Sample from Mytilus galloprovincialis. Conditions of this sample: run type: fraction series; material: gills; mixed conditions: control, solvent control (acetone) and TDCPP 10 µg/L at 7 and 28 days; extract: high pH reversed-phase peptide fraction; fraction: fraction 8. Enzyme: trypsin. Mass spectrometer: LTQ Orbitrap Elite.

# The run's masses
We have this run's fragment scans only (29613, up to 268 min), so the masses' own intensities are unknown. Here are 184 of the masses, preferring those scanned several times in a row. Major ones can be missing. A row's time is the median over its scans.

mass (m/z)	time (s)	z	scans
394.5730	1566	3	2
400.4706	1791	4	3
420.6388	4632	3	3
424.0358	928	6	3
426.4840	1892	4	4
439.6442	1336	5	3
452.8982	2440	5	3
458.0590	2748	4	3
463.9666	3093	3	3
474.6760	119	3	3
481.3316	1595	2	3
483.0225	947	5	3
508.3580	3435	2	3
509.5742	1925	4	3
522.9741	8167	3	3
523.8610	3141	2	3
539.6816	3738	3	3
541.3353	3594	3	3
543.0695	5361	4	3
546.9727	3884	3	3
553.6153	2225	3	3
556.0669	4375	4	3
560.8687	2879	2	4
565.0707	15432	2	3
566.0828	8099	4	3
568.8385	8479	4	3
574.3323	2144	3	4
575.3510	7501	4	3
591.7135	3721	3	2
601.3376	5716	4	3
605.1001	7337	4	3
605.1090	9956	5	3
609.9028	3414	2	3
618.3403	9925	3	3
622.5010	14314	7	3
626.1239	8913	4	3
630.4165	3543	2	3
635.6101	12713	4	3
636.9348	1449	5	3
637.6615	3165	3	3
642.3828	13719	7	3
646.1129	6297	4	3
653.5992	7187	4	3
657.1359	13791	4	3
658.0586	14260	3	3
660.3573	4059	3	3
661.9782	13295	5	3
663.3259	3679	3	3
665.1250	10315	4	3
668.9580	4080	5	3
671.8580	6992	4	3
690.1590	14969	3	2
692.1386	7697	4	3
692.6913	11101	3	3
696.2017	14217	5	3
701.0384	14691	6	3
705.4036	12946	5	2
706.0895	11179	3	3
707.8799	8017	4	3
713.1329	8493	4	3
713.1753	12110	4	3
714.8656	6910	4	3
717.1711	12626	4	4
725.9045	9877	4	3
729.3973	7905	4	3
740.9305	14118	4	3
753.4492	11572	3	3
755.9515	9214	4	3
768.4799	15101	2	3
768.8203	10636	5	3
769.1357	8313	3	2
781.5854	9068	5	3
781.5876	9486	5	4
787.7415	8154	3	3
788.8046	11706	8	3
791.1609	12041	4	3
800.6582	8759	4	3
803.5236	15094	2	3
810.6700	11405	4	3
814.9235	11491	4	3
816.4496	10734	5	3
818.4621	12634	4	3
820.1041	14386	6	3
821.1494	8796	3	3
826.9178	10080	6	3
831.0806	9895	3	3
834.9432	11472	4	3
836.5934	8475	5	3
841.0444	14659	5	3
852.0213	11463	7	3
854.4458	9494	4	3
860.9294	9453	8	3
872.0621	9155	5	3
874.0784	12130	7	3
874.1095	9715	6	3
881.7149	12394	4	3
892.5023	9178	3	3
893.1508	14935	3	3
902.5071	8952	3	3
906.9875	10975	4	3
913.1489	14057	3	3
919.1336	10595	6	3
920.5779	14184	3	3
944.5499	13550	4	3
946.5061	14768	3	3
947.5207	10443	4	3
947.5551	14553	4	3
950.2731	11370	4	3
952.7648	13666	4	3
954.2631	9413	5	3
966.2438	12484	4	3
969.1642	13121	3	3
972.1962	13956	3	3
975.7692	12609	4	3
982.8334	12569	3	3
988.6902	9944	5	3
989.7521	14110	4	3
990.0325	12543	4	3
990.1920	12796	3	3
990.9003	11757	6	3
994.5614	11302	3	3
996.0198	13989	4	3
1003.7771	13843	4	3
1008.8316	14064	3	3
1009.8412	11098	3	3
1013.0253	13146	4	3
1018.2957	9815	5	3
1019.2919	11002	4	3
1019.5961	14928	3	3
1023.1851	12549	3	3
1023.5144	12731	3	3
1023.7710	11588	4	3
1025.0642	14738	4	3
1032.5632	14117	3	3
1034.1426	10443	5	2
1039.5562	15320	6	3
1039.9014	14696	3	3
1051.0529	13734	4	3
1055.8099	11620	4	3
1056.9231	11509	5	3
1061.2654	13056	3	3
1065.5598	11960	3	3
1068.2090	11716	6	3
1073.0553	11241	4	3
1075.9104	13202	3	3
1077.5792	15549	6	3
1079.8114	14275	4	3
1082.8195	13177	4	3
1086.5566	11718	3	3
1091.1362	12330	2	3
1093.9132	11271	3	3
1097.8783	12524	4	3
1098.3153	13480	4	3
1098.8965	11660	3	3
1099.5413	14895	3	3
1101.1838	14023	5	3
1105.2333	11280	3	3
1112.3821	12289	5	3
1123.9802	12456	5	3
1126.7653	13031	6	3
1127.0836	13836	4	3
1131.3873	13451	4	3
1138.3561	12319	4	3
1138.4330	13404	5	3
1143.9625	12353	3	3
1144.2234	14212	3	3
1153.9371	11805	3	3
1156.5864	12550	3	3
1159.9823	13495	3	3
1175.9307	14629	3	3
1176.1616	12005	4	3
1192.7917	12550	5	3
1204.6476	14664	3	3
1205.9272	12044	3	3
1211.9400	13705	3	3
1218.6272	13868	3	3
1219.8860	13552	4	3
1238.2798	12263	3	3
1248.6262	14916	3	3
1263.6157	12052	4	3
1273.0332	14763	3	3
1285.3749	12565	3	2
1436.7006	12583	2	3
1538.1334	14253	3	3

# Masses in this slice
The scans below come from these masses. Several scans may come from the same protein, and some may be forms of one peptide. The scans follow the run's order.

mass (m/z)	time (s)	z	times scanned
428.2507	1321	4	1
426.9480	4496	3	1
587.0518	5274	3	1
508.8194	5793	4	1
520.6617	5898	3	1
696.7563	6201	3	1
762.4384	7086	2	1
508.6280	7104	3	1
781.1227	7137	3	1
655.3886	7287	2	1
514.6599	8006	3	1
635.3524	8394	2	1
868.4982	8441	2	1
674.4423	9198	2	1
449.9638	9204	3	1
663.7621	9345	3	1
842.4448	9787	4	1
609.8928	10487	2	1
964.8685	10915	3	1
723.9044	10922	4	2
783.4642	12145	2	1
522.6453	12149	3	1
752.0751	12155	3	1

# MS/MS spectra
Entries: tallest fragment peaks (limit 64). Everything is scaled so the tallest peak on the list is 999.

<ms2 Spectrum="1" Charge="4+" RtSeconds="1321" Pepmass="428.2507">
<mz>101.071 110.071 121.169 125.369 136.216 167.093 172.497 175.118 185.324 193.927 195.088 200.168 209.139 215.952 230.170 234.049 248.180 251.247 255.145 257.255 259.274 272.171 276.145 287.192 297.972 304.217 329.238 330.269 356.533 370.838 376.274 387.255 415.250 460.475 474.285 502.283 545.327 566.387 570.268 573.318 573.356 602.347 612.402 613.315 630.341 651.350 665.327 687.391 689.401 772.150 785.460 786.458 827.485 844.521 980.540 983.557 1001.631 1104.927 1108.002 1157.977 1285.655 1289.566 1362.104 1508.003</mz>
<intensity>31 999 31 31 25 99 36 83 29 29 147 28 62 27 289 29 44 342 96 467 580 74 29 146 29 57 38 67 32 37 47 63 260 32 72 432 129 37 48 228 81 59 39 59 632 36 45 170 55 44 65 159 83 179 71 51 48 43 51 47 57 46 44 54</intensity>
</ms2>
Matches:
* (tmt)-GQSAGHVSQK(tmt)PR, high, 99%
Source protein: Uncharacterized protein (MGAL_10B000766, A0A8B6EI79)
Peak annotations: 175.118 [y1]; 272.171 [y2]; 844.521 [y5]; 287.192 [b1]; 415.250 [b2]; 502.283 [b3]; 573.318 [b4]; 630.341 [b5]; 255.145 [y2-NH3]; 612.402 [y3-NH3]; 827.485 [y5-NH3]; 613.315 [b5-NH3]; 387.255 [a2]; 474.285 [a3]; 545.327 [a4]; 602.347 [a5]; 167.093 [int GH-CO]; 195.088 [int GH]; 573.356 [int SQK(tmt)]; 101.071 [immonium Q]; 110.071 [immonium H]; 230.170 [whole tag]

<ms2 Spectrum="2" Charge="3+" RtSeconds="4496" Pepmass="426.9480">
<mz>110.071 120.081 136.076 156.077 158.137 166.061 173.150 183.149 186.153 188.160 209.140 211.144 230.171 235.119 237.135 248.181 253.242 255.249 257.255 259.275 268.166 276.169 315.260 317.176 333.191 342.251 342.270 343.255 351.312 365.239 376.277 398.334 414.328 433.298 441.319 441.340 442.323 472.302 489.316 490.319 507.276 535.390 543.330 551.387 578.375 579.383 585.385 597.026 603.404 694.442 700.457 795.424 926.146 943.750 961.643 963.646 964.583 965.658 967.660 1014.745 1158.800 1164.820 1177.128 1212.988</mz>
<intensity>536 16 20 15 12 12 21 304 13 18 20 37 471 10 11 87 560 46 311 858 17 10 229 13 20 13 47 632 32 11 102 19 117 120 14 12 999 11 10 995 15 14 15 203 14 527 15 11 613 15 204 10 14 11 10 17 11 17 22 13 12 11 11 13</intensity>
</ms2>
Matches:
* (tmt)-IVHPLGGK(tmt), high, 99%
Source protein: Alpha-D-galactose-binding lectin (B3EWR1)
Peak annotations: 376.277 [y1]; 433.298 [y2]; 490.319 [y3]; 603.404 [y4]; 700.457 [y5]; 343.255 [b1]; 442.323 [b2]; 579.383 [b3]; 315.260 [a1]; 414.328 [a2]; 551.387 [a3]; 183.149 [int PL-CO]; 209.140 [int VH-CO]; 211.144 [int PL]; 235.119 [int HP]; 237.135 [int VH]; 268.166 [int PLG]; 110.071 [immonium H]; 230.171 [whole tag]

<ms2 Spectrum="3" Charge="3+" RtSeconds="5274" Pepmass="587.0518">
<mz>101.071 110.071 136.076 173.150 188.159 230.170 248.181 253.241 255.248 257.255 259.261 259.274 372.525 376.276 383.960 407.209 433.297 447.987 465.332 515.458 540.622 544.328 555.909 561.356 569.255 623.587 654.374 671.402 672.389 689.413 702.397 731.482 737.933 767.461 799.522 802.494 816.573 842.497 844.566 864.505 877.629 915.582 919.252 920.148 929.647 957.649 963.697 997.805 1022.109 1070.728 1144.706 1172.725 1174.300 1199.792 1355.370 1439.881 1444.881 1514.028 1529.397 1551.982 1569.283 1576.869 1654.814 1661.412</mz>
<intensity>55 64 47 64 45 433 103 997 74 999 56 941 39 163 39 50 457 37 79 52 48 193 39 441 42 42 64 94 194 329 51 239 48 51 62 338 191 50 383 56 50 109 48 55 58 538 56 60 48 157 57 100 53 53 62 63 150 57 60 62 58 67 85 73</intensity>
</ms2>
Matches:
* (tmt)-K(tmt)GSILIQQGK(tmt), high, 99%
Source protein: Mitochondrial import receptor subunit TOM70 (MGAL_10B059104, A0A8B6EBS0)
Peak annotations: 376.276 [y1]; 433.297 [y2]; 561.356 [y3]; 689.413 [y4]; 802.494 [y5]; 915.582 [y6]; 1172.725 [y9]; 731.482 [b3]; 844.566 [b4]; 957.649 [b5]; 1070.728 [b6]; 544.328 [y3-NH3]; 671.402 [y4-H2O]; 672.389 [y4-NH3]; 816.573 [a4]; 101.071 [immonium Q]; 230.170 [whole tag]

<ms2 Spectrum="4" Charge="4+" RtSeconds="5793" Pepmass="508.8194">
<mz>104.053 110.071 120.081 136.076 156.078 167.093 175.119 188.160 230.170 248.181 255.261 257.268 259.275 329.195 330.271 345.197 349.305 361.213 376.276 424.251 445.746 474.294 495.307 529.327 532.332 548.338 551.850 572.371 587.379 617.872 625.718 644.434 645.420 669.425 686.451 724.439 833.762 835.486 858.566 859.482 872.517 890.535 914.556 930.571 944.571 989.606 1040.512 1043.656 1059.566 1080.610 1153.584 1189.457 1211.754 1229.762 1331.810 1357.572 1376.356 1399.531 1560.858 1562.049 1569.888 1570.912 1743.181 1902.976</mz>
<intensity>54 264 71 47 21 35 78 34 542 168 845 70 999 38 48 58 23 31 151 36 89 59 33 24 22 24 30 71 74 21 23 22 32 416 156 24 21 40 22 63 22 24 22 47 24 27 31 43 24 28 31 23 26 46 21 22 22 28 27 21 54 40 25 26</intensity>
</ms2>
Matches:
* (tmt)-DK(tmt)TSVIMIPGRK(tmt), high, 99%
Source protein: Short-chain collagen C4-like (MGAL_10B064882, A0A8B6DAM8)
Peak annotations: 376.276 [y1]; 686.451 [y4]; 930.571 [y6]; 1043.656 [y7]; 1229.762 [y9]; 345.197 [b1]; 890.535 [b4]; 989.606 [b5]; 495.307 [b5²⁺]; 551.850 [b6²⁺]; 572.371 [y3-NH3]; 669.425 [y4-NH3]; 1211.754 [y9-H2O]; 872.517 [b4-H2O]; 104.053 [immonium M]; 230.170 [whole tag]

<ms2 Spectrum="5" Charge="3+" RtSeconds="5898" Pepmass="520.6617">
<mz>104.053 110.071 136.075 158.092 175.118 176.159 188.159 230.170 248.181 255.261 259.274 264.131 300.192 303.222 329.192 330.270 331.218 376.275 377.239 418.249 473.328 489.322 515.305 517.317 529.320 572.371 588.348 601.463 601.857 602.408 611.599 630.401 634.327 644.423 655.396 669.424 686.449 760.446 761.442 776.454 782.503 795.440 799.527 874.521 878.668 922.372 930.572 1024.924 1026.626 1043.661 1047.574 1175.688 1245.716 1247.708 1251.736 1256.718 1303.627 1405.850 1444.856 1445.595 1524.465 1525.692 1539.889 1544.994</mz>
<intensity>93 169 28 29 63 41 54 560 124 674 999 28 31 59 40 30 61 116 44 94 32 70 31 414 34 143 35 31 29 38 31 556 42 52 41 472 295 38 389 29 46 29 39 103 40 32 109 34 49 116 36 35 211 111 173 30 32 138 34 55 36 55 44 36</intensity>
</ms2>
Relative to scan 4, the neutral mass is about 472.29 Da lighter. Recurring here: scan 4's y1, y4, y6 and y7. Shifted by that mass: scan 4's b4 to 418.249 (b2 here), b5 to 517.317 (b3 here).
Matches:
* (tmt)-TSVIMIPGRK(tmt), high, 98%
Source protein: Short-chain collagen C4-like (MGAL_10B064882, A0A8B6DAM8)
Peak annotations: 376.275 [y1]; 686.449 [y4]; 799.527 [y5]; 930.572 [y6]; 1043.661 [y7]; 331.218 [b1]; 418.249 [b2]; 517.317 [b3]; 630.401 [b4]; 761.442 [b5]; 874.521 [b6]; 572.371 [y3-NH3]; 669.424 [y4-NH3]; 782.503 [y5-NH3]; 1026.626 [y7-NH3]; 303.222 [a1]; 489.322 [a3]; 602.408 [a4]; 300.192 [int SVI]; 104.053 [immonium M]; 230.170 [whole tag]

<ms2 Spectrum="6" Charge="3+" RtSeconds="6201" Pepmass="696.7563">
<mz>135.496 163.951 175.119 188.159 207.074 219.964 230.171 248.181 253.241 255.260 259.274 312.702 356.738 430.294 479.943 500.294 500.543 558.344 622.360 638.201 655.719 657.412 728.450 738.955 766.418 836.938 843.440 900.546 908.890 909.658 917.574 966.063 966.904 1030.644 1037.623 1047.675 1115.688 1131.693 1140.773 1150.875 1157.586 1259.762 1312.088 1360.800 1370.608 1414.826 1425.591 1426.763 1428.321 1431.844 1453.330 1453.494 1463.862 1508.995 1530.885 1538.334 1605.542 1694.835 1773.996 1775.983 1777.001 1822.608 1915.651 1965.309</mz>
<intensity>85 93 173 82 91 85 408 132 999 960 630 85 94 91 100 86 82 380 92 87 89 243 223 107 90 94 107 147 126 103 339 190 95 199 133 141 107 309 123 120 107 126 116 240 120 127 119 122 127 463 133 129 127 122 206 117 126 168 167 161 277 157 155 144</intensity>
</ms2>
Matches:
* (ac)-ASK(tmt)VATQTISQGLK(tmt)R, high, 99%
Source protein: NADH dehydrogenase [ubiquinone] 1 alpha subcomplex subunit 6 (MGAL_10B086371, A0A8B6HE36)
Peak annotations: 175.119 [y1]; 917.574 [y6]; 1030.644 [y7]; 1131.693 [y8]; 1259.762 [y9]; 1360.800 [y10]; 1431.844 [y11]; 558.344 [b3]; 657.412 [b4]; 728.450 [b5]; 900.546 [y6-NH3]; 1414.826 [y11-NH3]; 1426.763 [b12-NH3]; 230.171 [whole tag]

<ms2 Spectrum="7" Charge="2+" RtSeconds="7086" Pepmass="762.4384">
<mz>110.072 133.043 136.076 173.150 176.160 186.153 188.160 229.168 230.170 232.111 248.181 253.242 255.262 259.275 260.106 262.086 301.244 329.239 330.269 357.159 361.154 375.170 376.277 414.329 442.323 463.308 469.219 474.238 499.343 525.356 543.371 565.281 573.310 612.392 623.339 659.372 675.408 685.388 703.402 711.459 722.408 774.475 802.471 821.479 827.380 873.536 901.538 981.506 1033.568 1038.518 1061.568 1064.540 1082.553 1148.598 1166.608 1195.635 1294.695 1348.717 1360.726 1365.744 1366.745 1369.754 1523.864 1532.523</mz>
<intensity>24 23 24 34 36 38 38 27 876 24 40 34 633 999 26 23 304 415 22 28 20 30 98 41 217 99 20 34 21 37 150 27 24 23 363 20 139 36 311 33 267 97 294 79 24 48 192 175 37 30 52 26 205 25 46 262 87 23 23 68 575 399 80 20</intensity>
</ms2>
Matches:
* (tmt)-VLTC(cam)VVC(cam)SK(tmt), high, 99%
Source protein: Short-chain collagen C4-like (MGAL_10B064882, A0A8B6DAM8)
Peak annotations: 376.277 [y1]; 463.308 [y2]; 623.339 [y3]; 722.408 [y4]; 821.479 [y5]; 981.506 [y6]; 1082.553 [y7]; 1195.635 [y8]; 329.239 [b1]; 442.323 [b2]; 543.371 [b3]; 703.402 [b4]; 802.471 [b5]; 901.538 [b6]; 1061.568 [b7]; 1148.598 [b8]; 1064.540 [y7-H2O]; 525.356 [b3-H2O]; 685.388 [b4-H2O]; 301.244 [a1]; 414.329 [a2]; 675.408 [a4]; 774.475 [a5]; 1033.568 [a7]; 1523.864 [prec]; 232.111 [int C(cam)V-CO]; 260.106 [int C(cam)V]; 262.086 [int TC(cam)]; 357.159 [int LTC(cam)-H2O]; 361.154 [int TC(cam)V]; 375.170 [int LTC(cam)]; 474.238 [int LTC(cam)V]; 133.043 [immonium C(cam)]; 230.170 [whole tag]

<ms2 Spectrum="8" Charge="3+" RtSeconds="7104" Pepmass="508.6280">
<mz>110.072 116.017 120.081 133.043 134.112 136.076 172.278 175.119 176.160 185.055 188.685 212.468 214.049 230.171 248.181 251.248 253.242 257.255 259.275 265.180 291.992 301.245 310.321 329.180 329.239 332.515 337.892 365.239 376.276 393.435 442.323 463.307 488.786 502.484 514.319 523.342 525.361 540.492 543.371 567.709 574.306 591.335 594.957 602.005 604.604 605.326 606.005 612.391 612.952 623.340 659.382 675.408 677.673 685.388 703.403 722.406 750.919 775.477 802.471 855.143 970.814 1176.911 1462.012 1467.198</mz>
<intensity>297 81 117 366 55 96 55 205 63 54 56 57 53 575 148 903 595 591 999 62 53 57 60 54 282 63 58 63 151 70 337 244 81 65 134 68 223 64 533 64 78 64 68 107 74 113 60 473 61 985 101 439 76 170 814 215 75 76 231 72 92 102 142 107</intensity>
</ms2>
Same neutral mass as scan 7, in a different charge state and at about the same time. Recurring here: that scan's b2, b3, b4, b5, y1, y2, y3 and y4.
Matches:
* (tmt)-VLTC(cam)VVC(cam)SK(tmt), high, 99%
Source protein: Short-chain collagen C4-like (MGAL_10B064882, A0A8B6DAM8)
Peak annotations: 376.276 [y1]; 463.307 [y2]; 623.340 [y3]; 722.406 [y4]; 329.239 [b1]; 442.323 [b2]; 543.371 [b3]; 703.403 [b4]; 802.471 [b5]; 605.326 [y3-H2O]; 525.361 [b3-H2O]; 685.388 [b4-H2O]; 301.245 [a1]; 675.408 [a4]; 133.043 [immonium C(cam)]; 230.171 [whole tag]

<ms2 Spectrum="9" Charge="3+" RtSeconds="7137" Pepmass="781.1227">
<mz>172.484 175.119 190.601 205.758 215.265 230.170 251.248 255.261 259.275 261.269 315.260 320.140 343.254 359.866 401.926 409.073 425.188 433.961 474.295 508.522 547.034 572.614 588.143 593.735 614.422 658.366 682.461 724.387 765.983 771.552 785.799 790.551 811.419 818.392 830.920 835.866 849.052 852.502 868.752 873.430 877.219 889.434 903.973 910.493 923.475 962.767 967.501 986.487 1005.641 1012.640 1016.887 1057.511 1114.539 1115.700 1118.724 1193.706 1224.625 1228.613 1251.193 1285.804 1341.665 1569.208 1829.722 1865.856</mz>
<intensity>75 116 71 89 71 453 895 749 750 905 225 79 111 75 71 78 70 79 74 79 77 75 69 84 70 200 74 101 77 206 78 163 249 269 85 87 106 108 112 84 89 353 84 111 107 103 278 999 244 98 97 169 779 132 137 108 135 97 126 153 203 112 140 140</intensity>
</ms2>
Matches:
* (tmt)-IMSYSVGQQLSQGK(tmt)K(tmt), fairly high, 90%
Source protein: F-actin-capping protein subunit alpha (MGAL_10B035843, A0A8B6DYJ0)
Peak annotations: 790.551 [y3]; 1005.641 [y5]; 1118.724 [y6]; 343.254 [b1]; 474.295 [b2]; 724.387 [b4]; 811.419 [b5]; 910.493 [b6]; 967.501 [b7]; 315.260 [a1]; 230.170 [whole tag]

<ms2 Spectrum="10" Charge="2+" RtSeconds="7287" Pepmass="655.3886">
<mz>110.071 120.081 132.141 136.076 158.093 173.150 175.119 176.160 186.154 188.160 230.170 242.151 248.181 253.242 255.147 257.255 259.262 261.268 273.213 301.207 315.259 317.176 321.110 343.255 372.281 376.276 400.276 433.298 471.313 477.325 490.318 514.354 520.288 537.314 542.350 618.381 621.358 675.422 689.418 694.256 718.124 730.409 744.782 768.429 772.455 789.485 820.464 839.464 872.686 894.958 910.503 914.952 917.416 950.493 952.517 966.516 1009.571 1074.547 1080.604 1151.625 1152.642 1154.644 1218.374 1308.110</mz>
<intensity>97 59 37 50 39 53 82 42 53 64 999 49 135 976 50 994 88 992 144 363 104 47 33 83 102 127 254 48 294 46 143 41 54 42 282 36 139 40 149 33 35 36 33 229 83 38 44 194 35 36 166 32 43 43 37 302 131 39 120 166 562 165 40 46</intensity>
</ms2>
Matches:
* (tmt)-AVAAFMGGK(tmt), high, 99%
Source protein: Hydroxysteroid dehydrogenase-like protein 2 (MGAL_10B011465, A0A8B6BVE0)
Peak annotations: 376.276 [y1]; 433.298 [y2]; 490.318 [y3]; 621.358 [y4]; 768.429 [y5]; 839.464 [y6]; 910.503 [y7]; 1009.571 [y8]; 301.207 [b1]; 400.276 [b2]; 471.313 [b3]; 542.350 [b4]; 689.418 [b5]; 820.464 [b6]; 273.213 [a1]; 372.281 [a2]; 514.354 [a4]; 242.151 [int VAA]; 120.081 [immonium F]; 230.170 [whole tag]

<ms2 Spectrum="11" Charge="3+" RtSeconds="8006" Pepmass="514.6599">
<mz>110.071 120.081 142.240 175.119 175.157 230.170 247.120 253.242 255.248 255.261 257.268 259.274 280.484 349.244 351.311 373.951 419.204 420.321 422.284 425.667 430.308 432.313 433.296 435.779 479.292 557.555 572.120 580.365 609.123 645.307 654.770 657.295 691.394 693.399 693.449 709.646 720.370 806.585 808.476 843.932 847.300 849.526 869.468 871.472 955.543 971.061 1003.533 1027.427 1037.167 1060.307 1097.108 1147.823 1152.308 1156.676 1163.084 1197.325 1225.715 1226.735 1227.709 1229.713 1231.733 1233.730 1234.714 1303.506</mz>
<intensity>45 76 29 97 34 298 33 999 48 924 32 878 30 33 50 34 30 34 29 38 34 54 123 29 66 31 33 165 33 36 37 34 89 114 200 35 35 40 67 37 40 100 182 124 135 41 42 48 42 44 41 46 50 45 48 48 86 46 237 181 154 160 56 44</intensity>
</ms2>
Matches:
* (tmt)-K(tmt)FDLFGK(tmt), fairly high, 90%
Source protein: Glutathione S-transferase sigma 2 (J7IEQ6)
Peak annotations: 433.296 [y2]; 580.365 [y3]; 693.449 [y4]; 808.476 [y5]; 955.543 [y6]; 849.526 [b3]; 120.081 [immonium F]; 230.170 [whole tag]

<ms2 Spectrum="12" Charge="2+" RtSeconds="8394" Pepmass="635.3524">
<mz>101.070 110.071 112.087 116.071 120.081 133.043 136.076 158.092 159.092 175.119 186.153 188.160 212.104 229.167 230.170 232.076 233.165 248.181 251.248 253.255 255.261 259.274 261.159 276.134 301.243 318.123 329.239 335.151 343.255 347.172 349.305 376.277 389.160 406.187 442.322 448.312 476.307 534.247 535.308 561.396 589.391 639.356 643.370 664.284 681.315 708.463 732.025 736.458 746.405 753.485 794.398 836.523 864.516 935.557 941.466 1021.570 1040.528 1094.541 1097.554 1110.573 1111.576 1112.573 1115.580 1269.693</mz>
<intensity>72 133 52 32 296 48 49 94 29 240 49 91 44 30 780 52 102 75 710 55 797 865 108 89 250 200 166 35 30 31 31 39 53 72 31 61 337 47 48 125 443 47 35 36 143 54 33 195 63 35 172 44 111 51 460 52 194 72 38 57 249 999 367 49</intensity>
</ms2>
Matches:
* (tmt)-VFIFQAC(cam)R, high, 99%
Source protein: a variant or close relative of Caspase-3 (MGAL_10B001658, A0A8B6H6P4)
Peak annotations: 175.119 [y1]; 335.151 [y2]; 406.187 [y3]; 534.247 [y4]; 681.315 [y5]; 794.398 [y6]; 941.466 [y7]; 329.239 [b1]; 476.307 [b2]; 589.391 [b3]; 736.458 [b4]; 864.516 [b5]; 935.557 [b6]; 158.092 [y1-NH3]; 318.123 [y2-NH3]; 389.160 [y3-NH3]; 664.284 [y5-NH3]; 301.243 [a1]; 448.312 [a2]; 561.396 [a3]; 708.463 [a4]; 836.523 [a5]; 1269.693 [prec]; 347.172 [int FQA]; 101.070 [immonium Q]; 112.087 [immonium R-NH3]; 120.081 [immonium F]; 133.043 [immonium C(cam)]; 230.170 [whole tag]

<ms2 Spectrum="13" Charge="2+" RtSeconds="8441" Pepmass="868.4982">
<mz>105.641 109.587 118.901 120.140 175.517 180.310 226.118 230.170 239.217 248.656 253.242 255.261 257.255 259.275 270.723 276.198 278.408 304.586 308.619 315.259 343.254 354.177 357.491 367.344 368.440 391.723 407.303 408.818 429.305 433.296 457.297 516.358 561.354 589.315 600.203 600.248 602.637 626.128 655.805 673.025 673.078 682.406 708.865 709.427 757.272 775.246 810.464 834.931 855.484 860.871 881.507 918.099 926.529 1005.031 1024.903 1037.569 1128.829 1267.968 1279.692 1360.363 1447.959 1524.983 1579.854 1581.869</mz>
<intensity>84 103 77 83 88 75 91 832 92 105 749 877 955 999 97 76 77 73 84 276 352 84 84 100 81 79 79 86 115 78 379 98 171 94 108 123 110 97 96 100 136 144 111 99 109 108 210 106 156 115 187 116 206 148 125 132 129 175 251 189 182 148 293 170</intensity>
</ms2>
Matches:
* (tmt)-LNPQQAFFQGK(tmt), high, 99%
Source protein: Sterol carrier protein 2 (MGAL_10B089767, A0A8B6FV39)
Peak annotations: 433.296 [y2]; 561.354 [y3]; 855.484 [y5]; 926.529 [y6]; 1279.692 [y9]; 343.254 [b1]; 457.297 [b2]; 682.406 [b4]; 810.464 [b5]; 881.507 [b6]; 1037.569 [y7-NH3]; 315.259 [a1]; 429.305 [a2]; 354.177 [int PQQ]; 230.170 [whole tag]

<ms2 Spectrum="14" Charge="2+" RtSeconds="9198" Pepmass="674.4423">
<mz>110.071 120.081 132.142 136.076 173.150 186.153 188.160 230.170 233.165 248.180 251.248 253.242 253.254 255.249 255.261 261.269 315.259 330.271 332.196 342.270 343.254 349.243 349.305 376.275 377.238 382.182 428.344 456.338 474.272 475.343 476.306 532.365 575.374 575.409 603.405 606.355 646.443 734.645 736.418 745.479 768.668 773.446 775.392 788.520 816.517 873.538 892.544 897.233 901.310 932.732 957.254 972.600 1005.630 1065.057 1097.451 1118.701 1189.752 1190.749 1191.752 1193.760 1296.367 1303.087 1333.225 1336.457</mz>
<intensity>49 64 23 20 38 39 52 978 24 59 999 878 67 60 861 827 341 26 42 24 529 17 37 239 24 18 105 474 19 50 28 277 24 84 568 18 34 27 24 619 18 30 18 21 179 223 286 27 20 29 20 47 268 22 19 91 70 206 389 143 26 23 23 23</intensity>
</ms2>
Matches:
* (tmt)-LLFAAAGVK(tmt), high, 99%
Source protein: Glutathione S-transferase sigma 2 (J7IEQ6)
Peak annotations: 376.275 [y1]; 475.343 [y2]; 532.365 [y3]; 892.544 [y7]; 1005.630 [y8]; 343.254 [b1]; 456.338 [b2]; 603.405 [b3]; 745.479 [b5]; 816.517 [b6]; 873.538 [b7]; 972.600 [b8]; 315.259 [a1]; 428.344 [a2]; 575.409 [a3]; 788.520 [a6]; 332.196 [int LFA]; 120.081 [immonium F]; 230.170 [whole tag]

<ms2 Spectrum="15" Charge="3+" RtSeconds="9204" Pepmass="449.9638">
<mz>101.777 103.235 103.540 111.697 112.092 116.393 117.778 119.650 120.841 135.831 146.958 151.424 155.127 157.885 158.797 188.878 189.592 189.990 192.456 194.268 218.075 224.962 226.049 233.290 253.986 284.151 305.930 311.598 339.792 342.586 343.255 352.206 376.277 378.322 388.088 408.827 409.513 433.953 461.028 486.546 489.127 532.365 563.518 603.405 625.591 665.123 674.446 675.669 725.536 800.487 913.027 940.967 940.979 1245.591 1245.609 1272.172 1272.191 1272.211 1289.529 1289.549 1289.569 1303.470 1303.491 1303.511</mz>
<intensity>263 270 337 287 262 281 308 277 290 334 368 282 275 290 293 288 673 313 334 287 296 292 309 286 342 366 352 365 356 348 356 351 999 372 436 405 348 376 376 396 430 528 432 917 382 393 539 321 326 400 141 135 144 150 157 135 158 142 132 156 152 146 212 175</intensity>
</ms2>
The same neutral mass as scan 14, in a different charge state and at about the same time. Recurring here: scan 14's b1, b3, y1 and y3.
Matches:
* (tmt)-LLFAAAGVK(tmt), fairly high, 95%
Source protein: Glutathione S-transferase sigma 2 (J7IEQ6)
Peak annotations: 376.277 [y1]; 532.365 [y3]; 343.255 [b1]; 603.405 [b3]; 674.446 [b4]

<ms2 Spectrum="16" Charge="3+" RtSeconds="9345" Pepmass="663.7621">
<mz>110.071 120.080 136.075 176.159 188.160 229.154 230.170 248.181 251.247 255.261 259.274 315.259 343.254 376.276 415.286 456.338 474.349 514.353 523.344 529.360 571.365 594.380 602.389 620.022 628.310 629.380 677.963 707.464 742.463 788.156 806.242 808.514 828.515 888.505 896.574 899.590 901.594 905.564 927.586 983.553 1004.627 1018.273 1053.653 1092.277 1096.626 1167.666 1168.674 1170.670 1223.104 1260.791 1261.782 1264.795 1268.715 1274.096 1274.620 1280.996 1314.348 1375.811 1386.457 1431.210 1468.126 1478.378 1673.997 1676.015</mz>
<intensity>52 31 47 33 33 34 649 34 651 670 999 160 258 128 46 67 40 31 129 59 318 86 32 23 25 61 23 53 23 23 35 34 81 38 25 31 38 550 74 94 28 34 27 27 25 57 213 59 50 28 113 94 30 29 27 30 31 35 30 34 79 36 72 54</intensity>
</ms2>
Matches:
* (tmt)-IIN(deam)GK(tmt)VPTLAFK(tmt), fairly high, 90%
Source protein: Transgelin (MGAL_10B074503, A0A8B6CWL2)
Peak annotations: 376.276 [y1]; 523.344 [y2]; 594.380 [y3]; 707.464 [y4]; 808.514 [y5]; 905.564 [y6]; 1004.627 [y7]; 343.254 [b1]; 456.338 [b2]; 571.365 [b3]; 1264.795 [b8-H2O]; 315.259 [a1]; 514.353 [int GK(tmt)V]; 629.380 [int N(deam)GK(tmt)V]; 120.080 [immonium F]; 230.170 [whole tag]

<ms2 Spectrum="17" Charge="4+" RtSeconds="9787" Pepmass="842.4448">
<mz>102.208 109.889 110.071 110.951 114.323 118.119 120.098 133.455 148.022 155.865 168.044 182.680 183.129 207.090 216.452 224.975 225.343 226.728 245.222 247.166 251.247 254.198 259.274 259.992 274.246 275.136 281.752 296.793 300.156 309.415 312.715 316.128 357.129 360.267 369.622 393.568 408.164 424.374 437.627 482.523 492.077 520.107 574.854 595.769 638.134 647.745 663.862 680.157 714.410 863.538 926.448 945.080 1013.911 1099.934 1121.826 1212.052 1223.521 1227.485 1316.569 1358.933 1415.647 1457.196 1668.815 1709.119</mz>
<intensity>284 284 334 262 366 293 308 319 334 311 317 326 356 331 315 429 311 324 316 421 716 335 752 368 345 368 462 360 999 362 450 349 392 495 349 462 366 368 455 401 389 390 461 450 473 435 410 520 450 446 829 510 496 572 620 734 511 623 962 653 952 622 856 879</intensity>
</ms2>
Matches:
* (ac)-SIGVPIK(tmt)VLHEAEGHIVTC(cam)ETTTGEVYR, low, 60%
* none of these, low, 40%
Source protein: Small nuclear ribonucleoprotein Sm D3 (MGAL_10B063693, A0A8B6HEZ7), if the peptide is right
Peak annotations: 926.448 [y8]; 1316.569 [y11]; 1415.647 [y12]; 300.156 [b3]; 275.136 [y4-NH3²⁺]; 110.071 [immonium H]

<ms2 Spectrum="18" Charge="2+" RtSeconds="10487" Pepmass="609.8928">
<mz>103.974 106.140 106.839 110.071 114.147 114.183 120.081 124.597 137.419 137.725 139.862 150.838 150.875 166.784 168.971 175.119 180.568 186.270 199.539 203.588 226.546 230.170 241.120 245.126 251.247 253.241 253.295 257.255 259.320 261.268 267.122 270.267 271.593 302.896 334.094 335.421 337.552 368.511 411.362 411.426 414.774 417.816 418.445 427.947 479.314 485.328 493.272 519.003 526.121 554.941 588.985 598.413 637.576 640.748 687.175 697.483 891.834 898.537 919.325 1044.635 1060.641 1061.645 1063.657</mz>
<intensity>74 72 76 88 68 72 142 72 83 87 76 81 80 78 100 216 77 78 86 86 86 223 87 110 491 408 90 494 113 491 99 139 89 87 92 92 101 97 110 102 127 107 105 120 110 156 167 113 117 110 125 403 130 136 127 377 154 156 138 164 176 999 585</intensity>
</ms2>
Matches:
* (tmt)-AIALVLFSR, fairly high, 90%
Source protein: Sideroflexin 1 (AM593_04273, A0A3L5TR51)
Peak annotations: 175.119 [y1]; 485.328 [b3]; 598.413 [b4]; 697.483 [b5]; 245.126 [y2-NH3]; 120.081 [immonium F]; 230.170 [whole tag]

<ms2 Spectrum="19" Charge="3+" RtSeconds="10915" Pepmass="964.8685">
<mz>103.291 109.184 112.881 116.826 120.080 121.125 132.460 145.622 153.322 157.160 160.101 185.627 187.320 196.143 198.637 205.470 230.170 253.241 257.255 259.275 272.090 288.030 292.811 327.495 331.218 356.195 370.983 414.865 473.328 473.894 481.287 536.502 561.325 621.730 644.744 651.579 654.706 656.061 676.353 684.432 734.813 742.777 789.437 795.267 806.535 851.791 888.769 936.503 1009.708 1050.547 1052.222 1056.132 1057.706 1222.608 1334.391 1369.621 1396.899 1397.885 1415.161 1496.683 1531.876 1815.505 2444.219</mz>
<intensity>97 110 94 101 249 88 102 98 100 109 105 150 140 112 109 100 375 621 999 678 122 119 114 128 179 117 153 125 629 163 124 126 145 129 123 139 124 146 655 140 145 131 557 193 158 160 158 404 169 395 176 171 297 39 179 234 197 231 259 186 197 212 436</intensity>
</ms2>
Matches:
* (tmt)-TVMDLFNATNC(cam)PELNLK(tmt)PK(tmt), high, 99%
Source protein: Caspase-3 (MGAL_10B001658, A0A8B6H6P4)
Peak annotations: 473.328 [y2]; 1057.706 [y5]; 1396.899 [y8]; 331.218 [b1]; 561.325 [b3]; 676.353 [b4]; 789.437 [b5]; 936.503 [b6]; 1050.547 [b7]; 120.080 [immonium F]; 230.170 [whole tag]

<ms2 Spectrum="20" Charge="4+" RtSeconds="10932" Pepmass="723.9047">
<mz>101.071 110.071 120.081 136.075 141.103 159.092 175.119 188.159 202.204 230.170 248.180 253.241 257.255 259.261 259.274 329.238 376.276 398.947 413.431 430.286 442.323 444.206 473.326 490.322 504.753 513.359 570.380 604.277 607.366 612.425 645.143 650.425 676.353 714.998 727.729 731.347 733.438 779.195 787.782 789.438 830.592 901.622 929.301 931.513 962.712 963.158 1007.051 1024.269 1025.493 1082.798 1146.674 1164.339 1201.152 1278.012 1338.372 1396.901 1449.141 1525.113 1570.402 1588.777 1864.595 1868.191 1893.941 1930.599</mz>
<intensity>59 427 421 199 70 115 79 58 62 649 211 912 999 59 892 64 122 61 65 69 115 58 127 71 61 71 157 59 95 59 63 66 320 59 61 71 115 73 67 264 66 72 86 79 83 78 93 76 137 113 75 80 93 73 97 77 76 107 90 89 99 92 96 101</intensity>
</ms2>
Same neutral mass as scan 19, at another charge and at about the same time. Shared peaks include that scan's b4, b5, y2 and y8.
Matches:
* (tmt)-TVMDLFNATNC(cam)PELNLK(tmt)PK(tmt), fairly high, 90%
Source protein: Caspase-3 (MGAL_10B001658, A0A8B6H6P4)
Peak annotations: 376.276 [y1]; 473.326 [y2]; 830.592 [y3]; 650.425 [y7²⁺]; 1396.901 [y8]; 430.286 [b2]; 676.353 [b4]; 789.438 [b5]; 120.081 [immonium F]; 230.170 [whole tag]

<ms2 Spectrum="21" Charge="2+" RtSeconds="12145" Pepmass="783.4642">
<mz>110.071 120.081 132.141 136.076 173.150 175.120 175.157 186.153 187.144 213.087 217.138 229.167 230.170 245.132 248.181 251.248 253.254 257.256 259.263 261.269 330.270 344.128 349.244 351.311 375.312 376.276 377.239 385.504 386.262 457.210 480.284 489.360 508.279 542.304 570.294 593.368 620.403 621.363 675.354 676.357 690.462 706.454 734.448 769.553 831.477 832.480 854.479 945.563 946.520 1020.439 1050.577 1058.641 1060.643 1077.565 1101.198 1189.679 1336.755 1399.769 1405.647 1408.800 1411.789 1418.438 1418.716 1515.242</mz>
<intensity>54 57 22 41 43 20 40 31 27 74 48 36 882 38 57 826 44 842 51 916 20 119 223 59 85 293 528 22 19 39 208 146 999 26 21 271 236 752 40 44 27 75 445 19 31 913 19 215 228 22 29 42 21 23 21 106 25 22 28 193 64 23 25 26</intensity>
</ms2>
Matches:
* (tmt)-FMILPDMLK(tmt), high, 99%
Source protein: Small nuclear ribonucleoprotein Sm D3 (MGAL_10B063693, A0A8B6HEZ7)
Peak annotations: 376.276 [y1]; 489.360 [y2]; 620.403 [y3]; 832.480 [y5]; 945.563 [y6]; 1058.641 [y7]; 1189.679 [y8]; 377.239 [b1]; 508.279 [b2]; 621.363 [b3]; 734.448 [b4]; 946.520 [b6]; 1077.565 [b7]; 349.244 [a1]; 480.284 [a2]; 593.368 [a3]; 706.454 [a4]; 213.087 [int PD]; 217.138 [int MI-CO]; 245.132 [int MI]; 344.128 [int PDM]; 457.210 [int LPDM]; 120.081 [immonium F]; 230.170 [whole tag]

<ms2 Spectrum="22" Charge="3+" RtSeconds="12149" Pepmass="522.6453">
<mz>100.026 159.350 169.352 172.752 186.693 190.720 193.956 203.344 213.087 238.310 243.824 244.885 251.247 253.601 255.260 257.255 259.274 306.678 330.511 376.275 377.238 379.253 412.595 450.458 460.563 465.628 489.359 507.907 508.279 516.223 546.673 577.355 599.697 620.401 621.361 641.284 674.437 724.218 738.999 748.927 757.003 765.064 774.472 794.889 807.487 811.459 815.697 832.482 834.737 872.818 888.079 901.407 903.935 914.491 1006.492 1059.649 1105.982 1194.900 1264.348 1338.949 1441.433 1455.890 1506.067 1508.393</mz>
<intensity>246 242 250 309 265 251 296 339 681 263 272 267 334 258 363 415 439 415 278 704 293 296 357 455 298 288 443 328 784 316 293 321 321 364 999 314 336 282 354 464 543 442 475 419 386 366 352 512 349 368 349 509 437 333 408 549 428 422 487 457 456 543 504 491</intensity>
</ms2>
Same neutral mass as scan 21, in a different charge state and at about the same time. The peaks in common include scan 21's b1, b2, b3, y1, y2, y3 and y5.
Matches:
* (tmt)-FMILPDMLK(tmt), high, 99%
Source protein: Small nuclear ribonucleoprotein Sm D3 (MGAL_10B063693, A0A8B6HEZ7)
Peak annotations: 376.275 [y1]; 489.359 [y2]; 620.401 [y3]; 832.482 [y5]; 377.238 [b1]; 508.279 [b2]; 621.361 [b3]

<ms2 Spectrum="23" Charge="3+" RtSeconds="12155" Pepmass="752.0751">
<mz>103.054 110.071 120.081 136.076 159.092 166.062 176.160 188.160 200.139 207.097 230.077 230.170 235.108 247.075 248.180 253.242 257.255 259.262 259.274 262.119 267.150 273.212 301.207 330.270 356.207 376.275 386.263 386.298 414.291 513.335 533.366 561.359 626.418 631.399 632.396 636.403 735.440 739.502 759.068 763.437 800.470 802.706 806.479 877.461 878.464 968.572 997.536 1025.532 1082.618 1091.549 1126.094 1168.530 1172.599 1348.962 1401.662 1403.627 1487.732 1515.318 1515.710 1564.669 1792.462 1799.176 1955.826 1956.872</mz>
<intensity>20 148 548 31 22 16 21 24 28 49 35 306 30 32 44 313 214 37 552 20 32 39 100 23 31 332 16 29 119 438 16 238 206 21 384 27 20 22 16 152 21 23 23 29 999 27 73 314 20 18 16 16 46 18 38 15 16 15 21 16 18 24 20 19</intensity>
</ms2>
Matches:
* (tmt)-ALFAMDFFNDNIIHK(tmt), high, 99%
Source protein: Alpha-D-galactose-binding lectin (B3EWR1)
Peak annotations: 376.275 [y1]; 513.335 [y2]; 626.418 [y3]; 739.502 [y4]; 968.572 [y6]; 1082.618 [y7]; 301.207 [b1]; 414.291 [b2]; 561.359 [b3]; 632.396 [b4]; 763.437 [b5]; 878.464 [b6]; 1025.532 [b7]; 1172.599 [b8]; 1401.662 [b10]; 1515.710 [b11]; 273.212 [a1]; 386.298 [a2]; 533.366 [a3]; 735.440 [a5]; 997.536 [a7]; 230.077 [int ND]; 247.075 [int MD]; 262.119 [int FN]; 110.071 [immonium H]; 120.081 [immonium F]; 230.170 [whole tag]

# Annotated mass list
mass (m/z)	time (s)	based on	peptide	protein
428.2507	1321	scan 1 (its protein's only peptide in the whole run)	(tmt)-GQSAGHVSQK(tmt)PR	Uncharacterized protein (A0A8B6EI79) (rests on one peptide)
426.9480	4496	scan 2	(tmt)-IVHPLGGK(tmt)	Alpha-D-galactose-binding lectin (B3EWR1)
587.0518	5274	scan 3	(tmt)-K(tmt)GSILIQQGK(tmt)	Mitochondrial import receptor subunit TOM70 (A0A8B6EBS0)
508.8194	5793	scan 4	(tmt)-DK(tmt)TSVIMIPGRK(tmt)	Short-chain collagen C4-like (A0A8B6DAM8)
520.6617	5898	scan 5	(tmt)-TSVIMIPGRK(tmt)	Short-chain collagen C4-like (A0A8B6DAM8)
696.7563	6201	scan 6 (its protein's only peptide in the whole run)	(ac)-ASK(tmt)VATQTISQGLK(tmt)R	NADH dehydrogenase [ubiquinone] 1 alpha subcomplex subunit 6 (A0A8B6HE36) (rests on one peptide)
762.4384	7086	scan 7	(tmt)-VLTC(cam)VVC(cam)SK(tmt)	Short-chain collagen C4-like (A0A8B6DAM8)
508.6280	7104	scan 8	(tmt)-VLTC(cam)VVC(cam)SK(tmt)	Short-chain collagen C4-like (A0A8B6DAM8)
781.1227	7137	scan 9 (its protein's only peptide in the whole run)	(tmt)-IMSYSVGQQLSQGK(tmt)K(tmt)	F-actin-capping protein subunit alpha (A0A8B6DYJ0) (rests on one peptide)
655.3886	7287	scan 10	(tmt)-AVAAFMGGK(tmt)	Hydroxysteroid dehydrogenase-like protein 2 (A0A8B6BVE0)
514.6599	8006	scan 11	(tmt)-K(tmt)FDLFGK(tmt)	Glutathione S-transferase sigma 2 (J7IEQ6)
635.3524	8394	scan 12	(tmt)-VFIFQAC(cam)R	a variant or close relative of Caspase-3 (A0A8B6H6P4)
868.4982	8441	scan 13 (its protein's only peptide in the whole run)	(tmt)-LNPQQAFFQGK(tmt)	Sterol carrier protein 2 (A0A8B6FV39) (rests on one peptide)
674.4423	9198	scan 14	(tmt)-LLFAAAGVK(tmt)	Glutathione S-transferase sigma 2 (J7IEQ6)
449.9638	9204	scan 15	(tmt)-LLFAAAGVK(tmt)	Glutathione S-transferase sigma 2 (J7IEQ6)
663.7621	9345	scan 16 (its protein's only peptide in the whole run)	(tmt)-IIN(deam)GK(tmt)VPTLAFK(tmt)	Transgelin (A0A8B6CWL2) (rests on one peptide)
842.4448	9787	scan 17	(ac)-SIGVPIK(tmt)VLHEAEGHIVTC(cam)ETTTGEVYR (uncertain)	Small nuclear ribonucleoprotein Sm D3 (A0A8B6HEZ7), if the peptide is right
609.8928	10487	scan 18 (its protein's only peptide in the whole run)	(tmt)-AIALVLFSR	Sideroflexin 1 (A0A3L5TR51) (rests on one peptide)
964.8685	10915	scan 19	(tmt)-TVMDLFNATNC(cam)PELNLK(tmt)PK(tmt)	Caspase-3 (A0A8B6H6P4)
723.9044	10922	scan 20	(tmt)-TVMDLFNATNC(cam)PELNLK(tmt)PK(tmt)	Caspase-3 (A0A8B6H6P4)
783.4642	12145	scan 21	(tmt)-FMILPDMLK(tmt)	Small nuclear ribonucleoprotein Sm D3 (A0A8B6HEZ7)
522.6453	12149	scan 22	(tmt)-FMILPDMLK(tmt)	Small nuclear ribonucleoprotein Sm D3 (A0A8B6HEZ7)
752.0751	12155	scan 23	(tmt)-ALFAMDFFNDNIIHK(tmt)	Alpha-D-galactose-binding lectin (B3EWR1)

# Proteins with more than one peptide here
- Scans 2 and 23: 2 peptides of Alpha-D-galactose-binding lectin (B3EWR1). These scans cover residues 99-106 and 125-139 of its 187 residues.
- Scans 4, 5, 7 and 8: 3 peptides of Short-chain collagen C4-like (MGAL_10B064882, A0A8B6DAM8). These scans cover residues 146-157 and 227-235 of its 235 residues.
- Scans 11, 14 and 15: 2 peptides of Glutathione S-transferase sigma 2 (J7IEQ6). These scans cover residues 21-29 and 75-81 of its 207 residues.
- Scans 12, 19 and 20: 2 peptides of Caspase-3 (MGAL_10B001658, A0A8B6H6P4) or of its close relatives.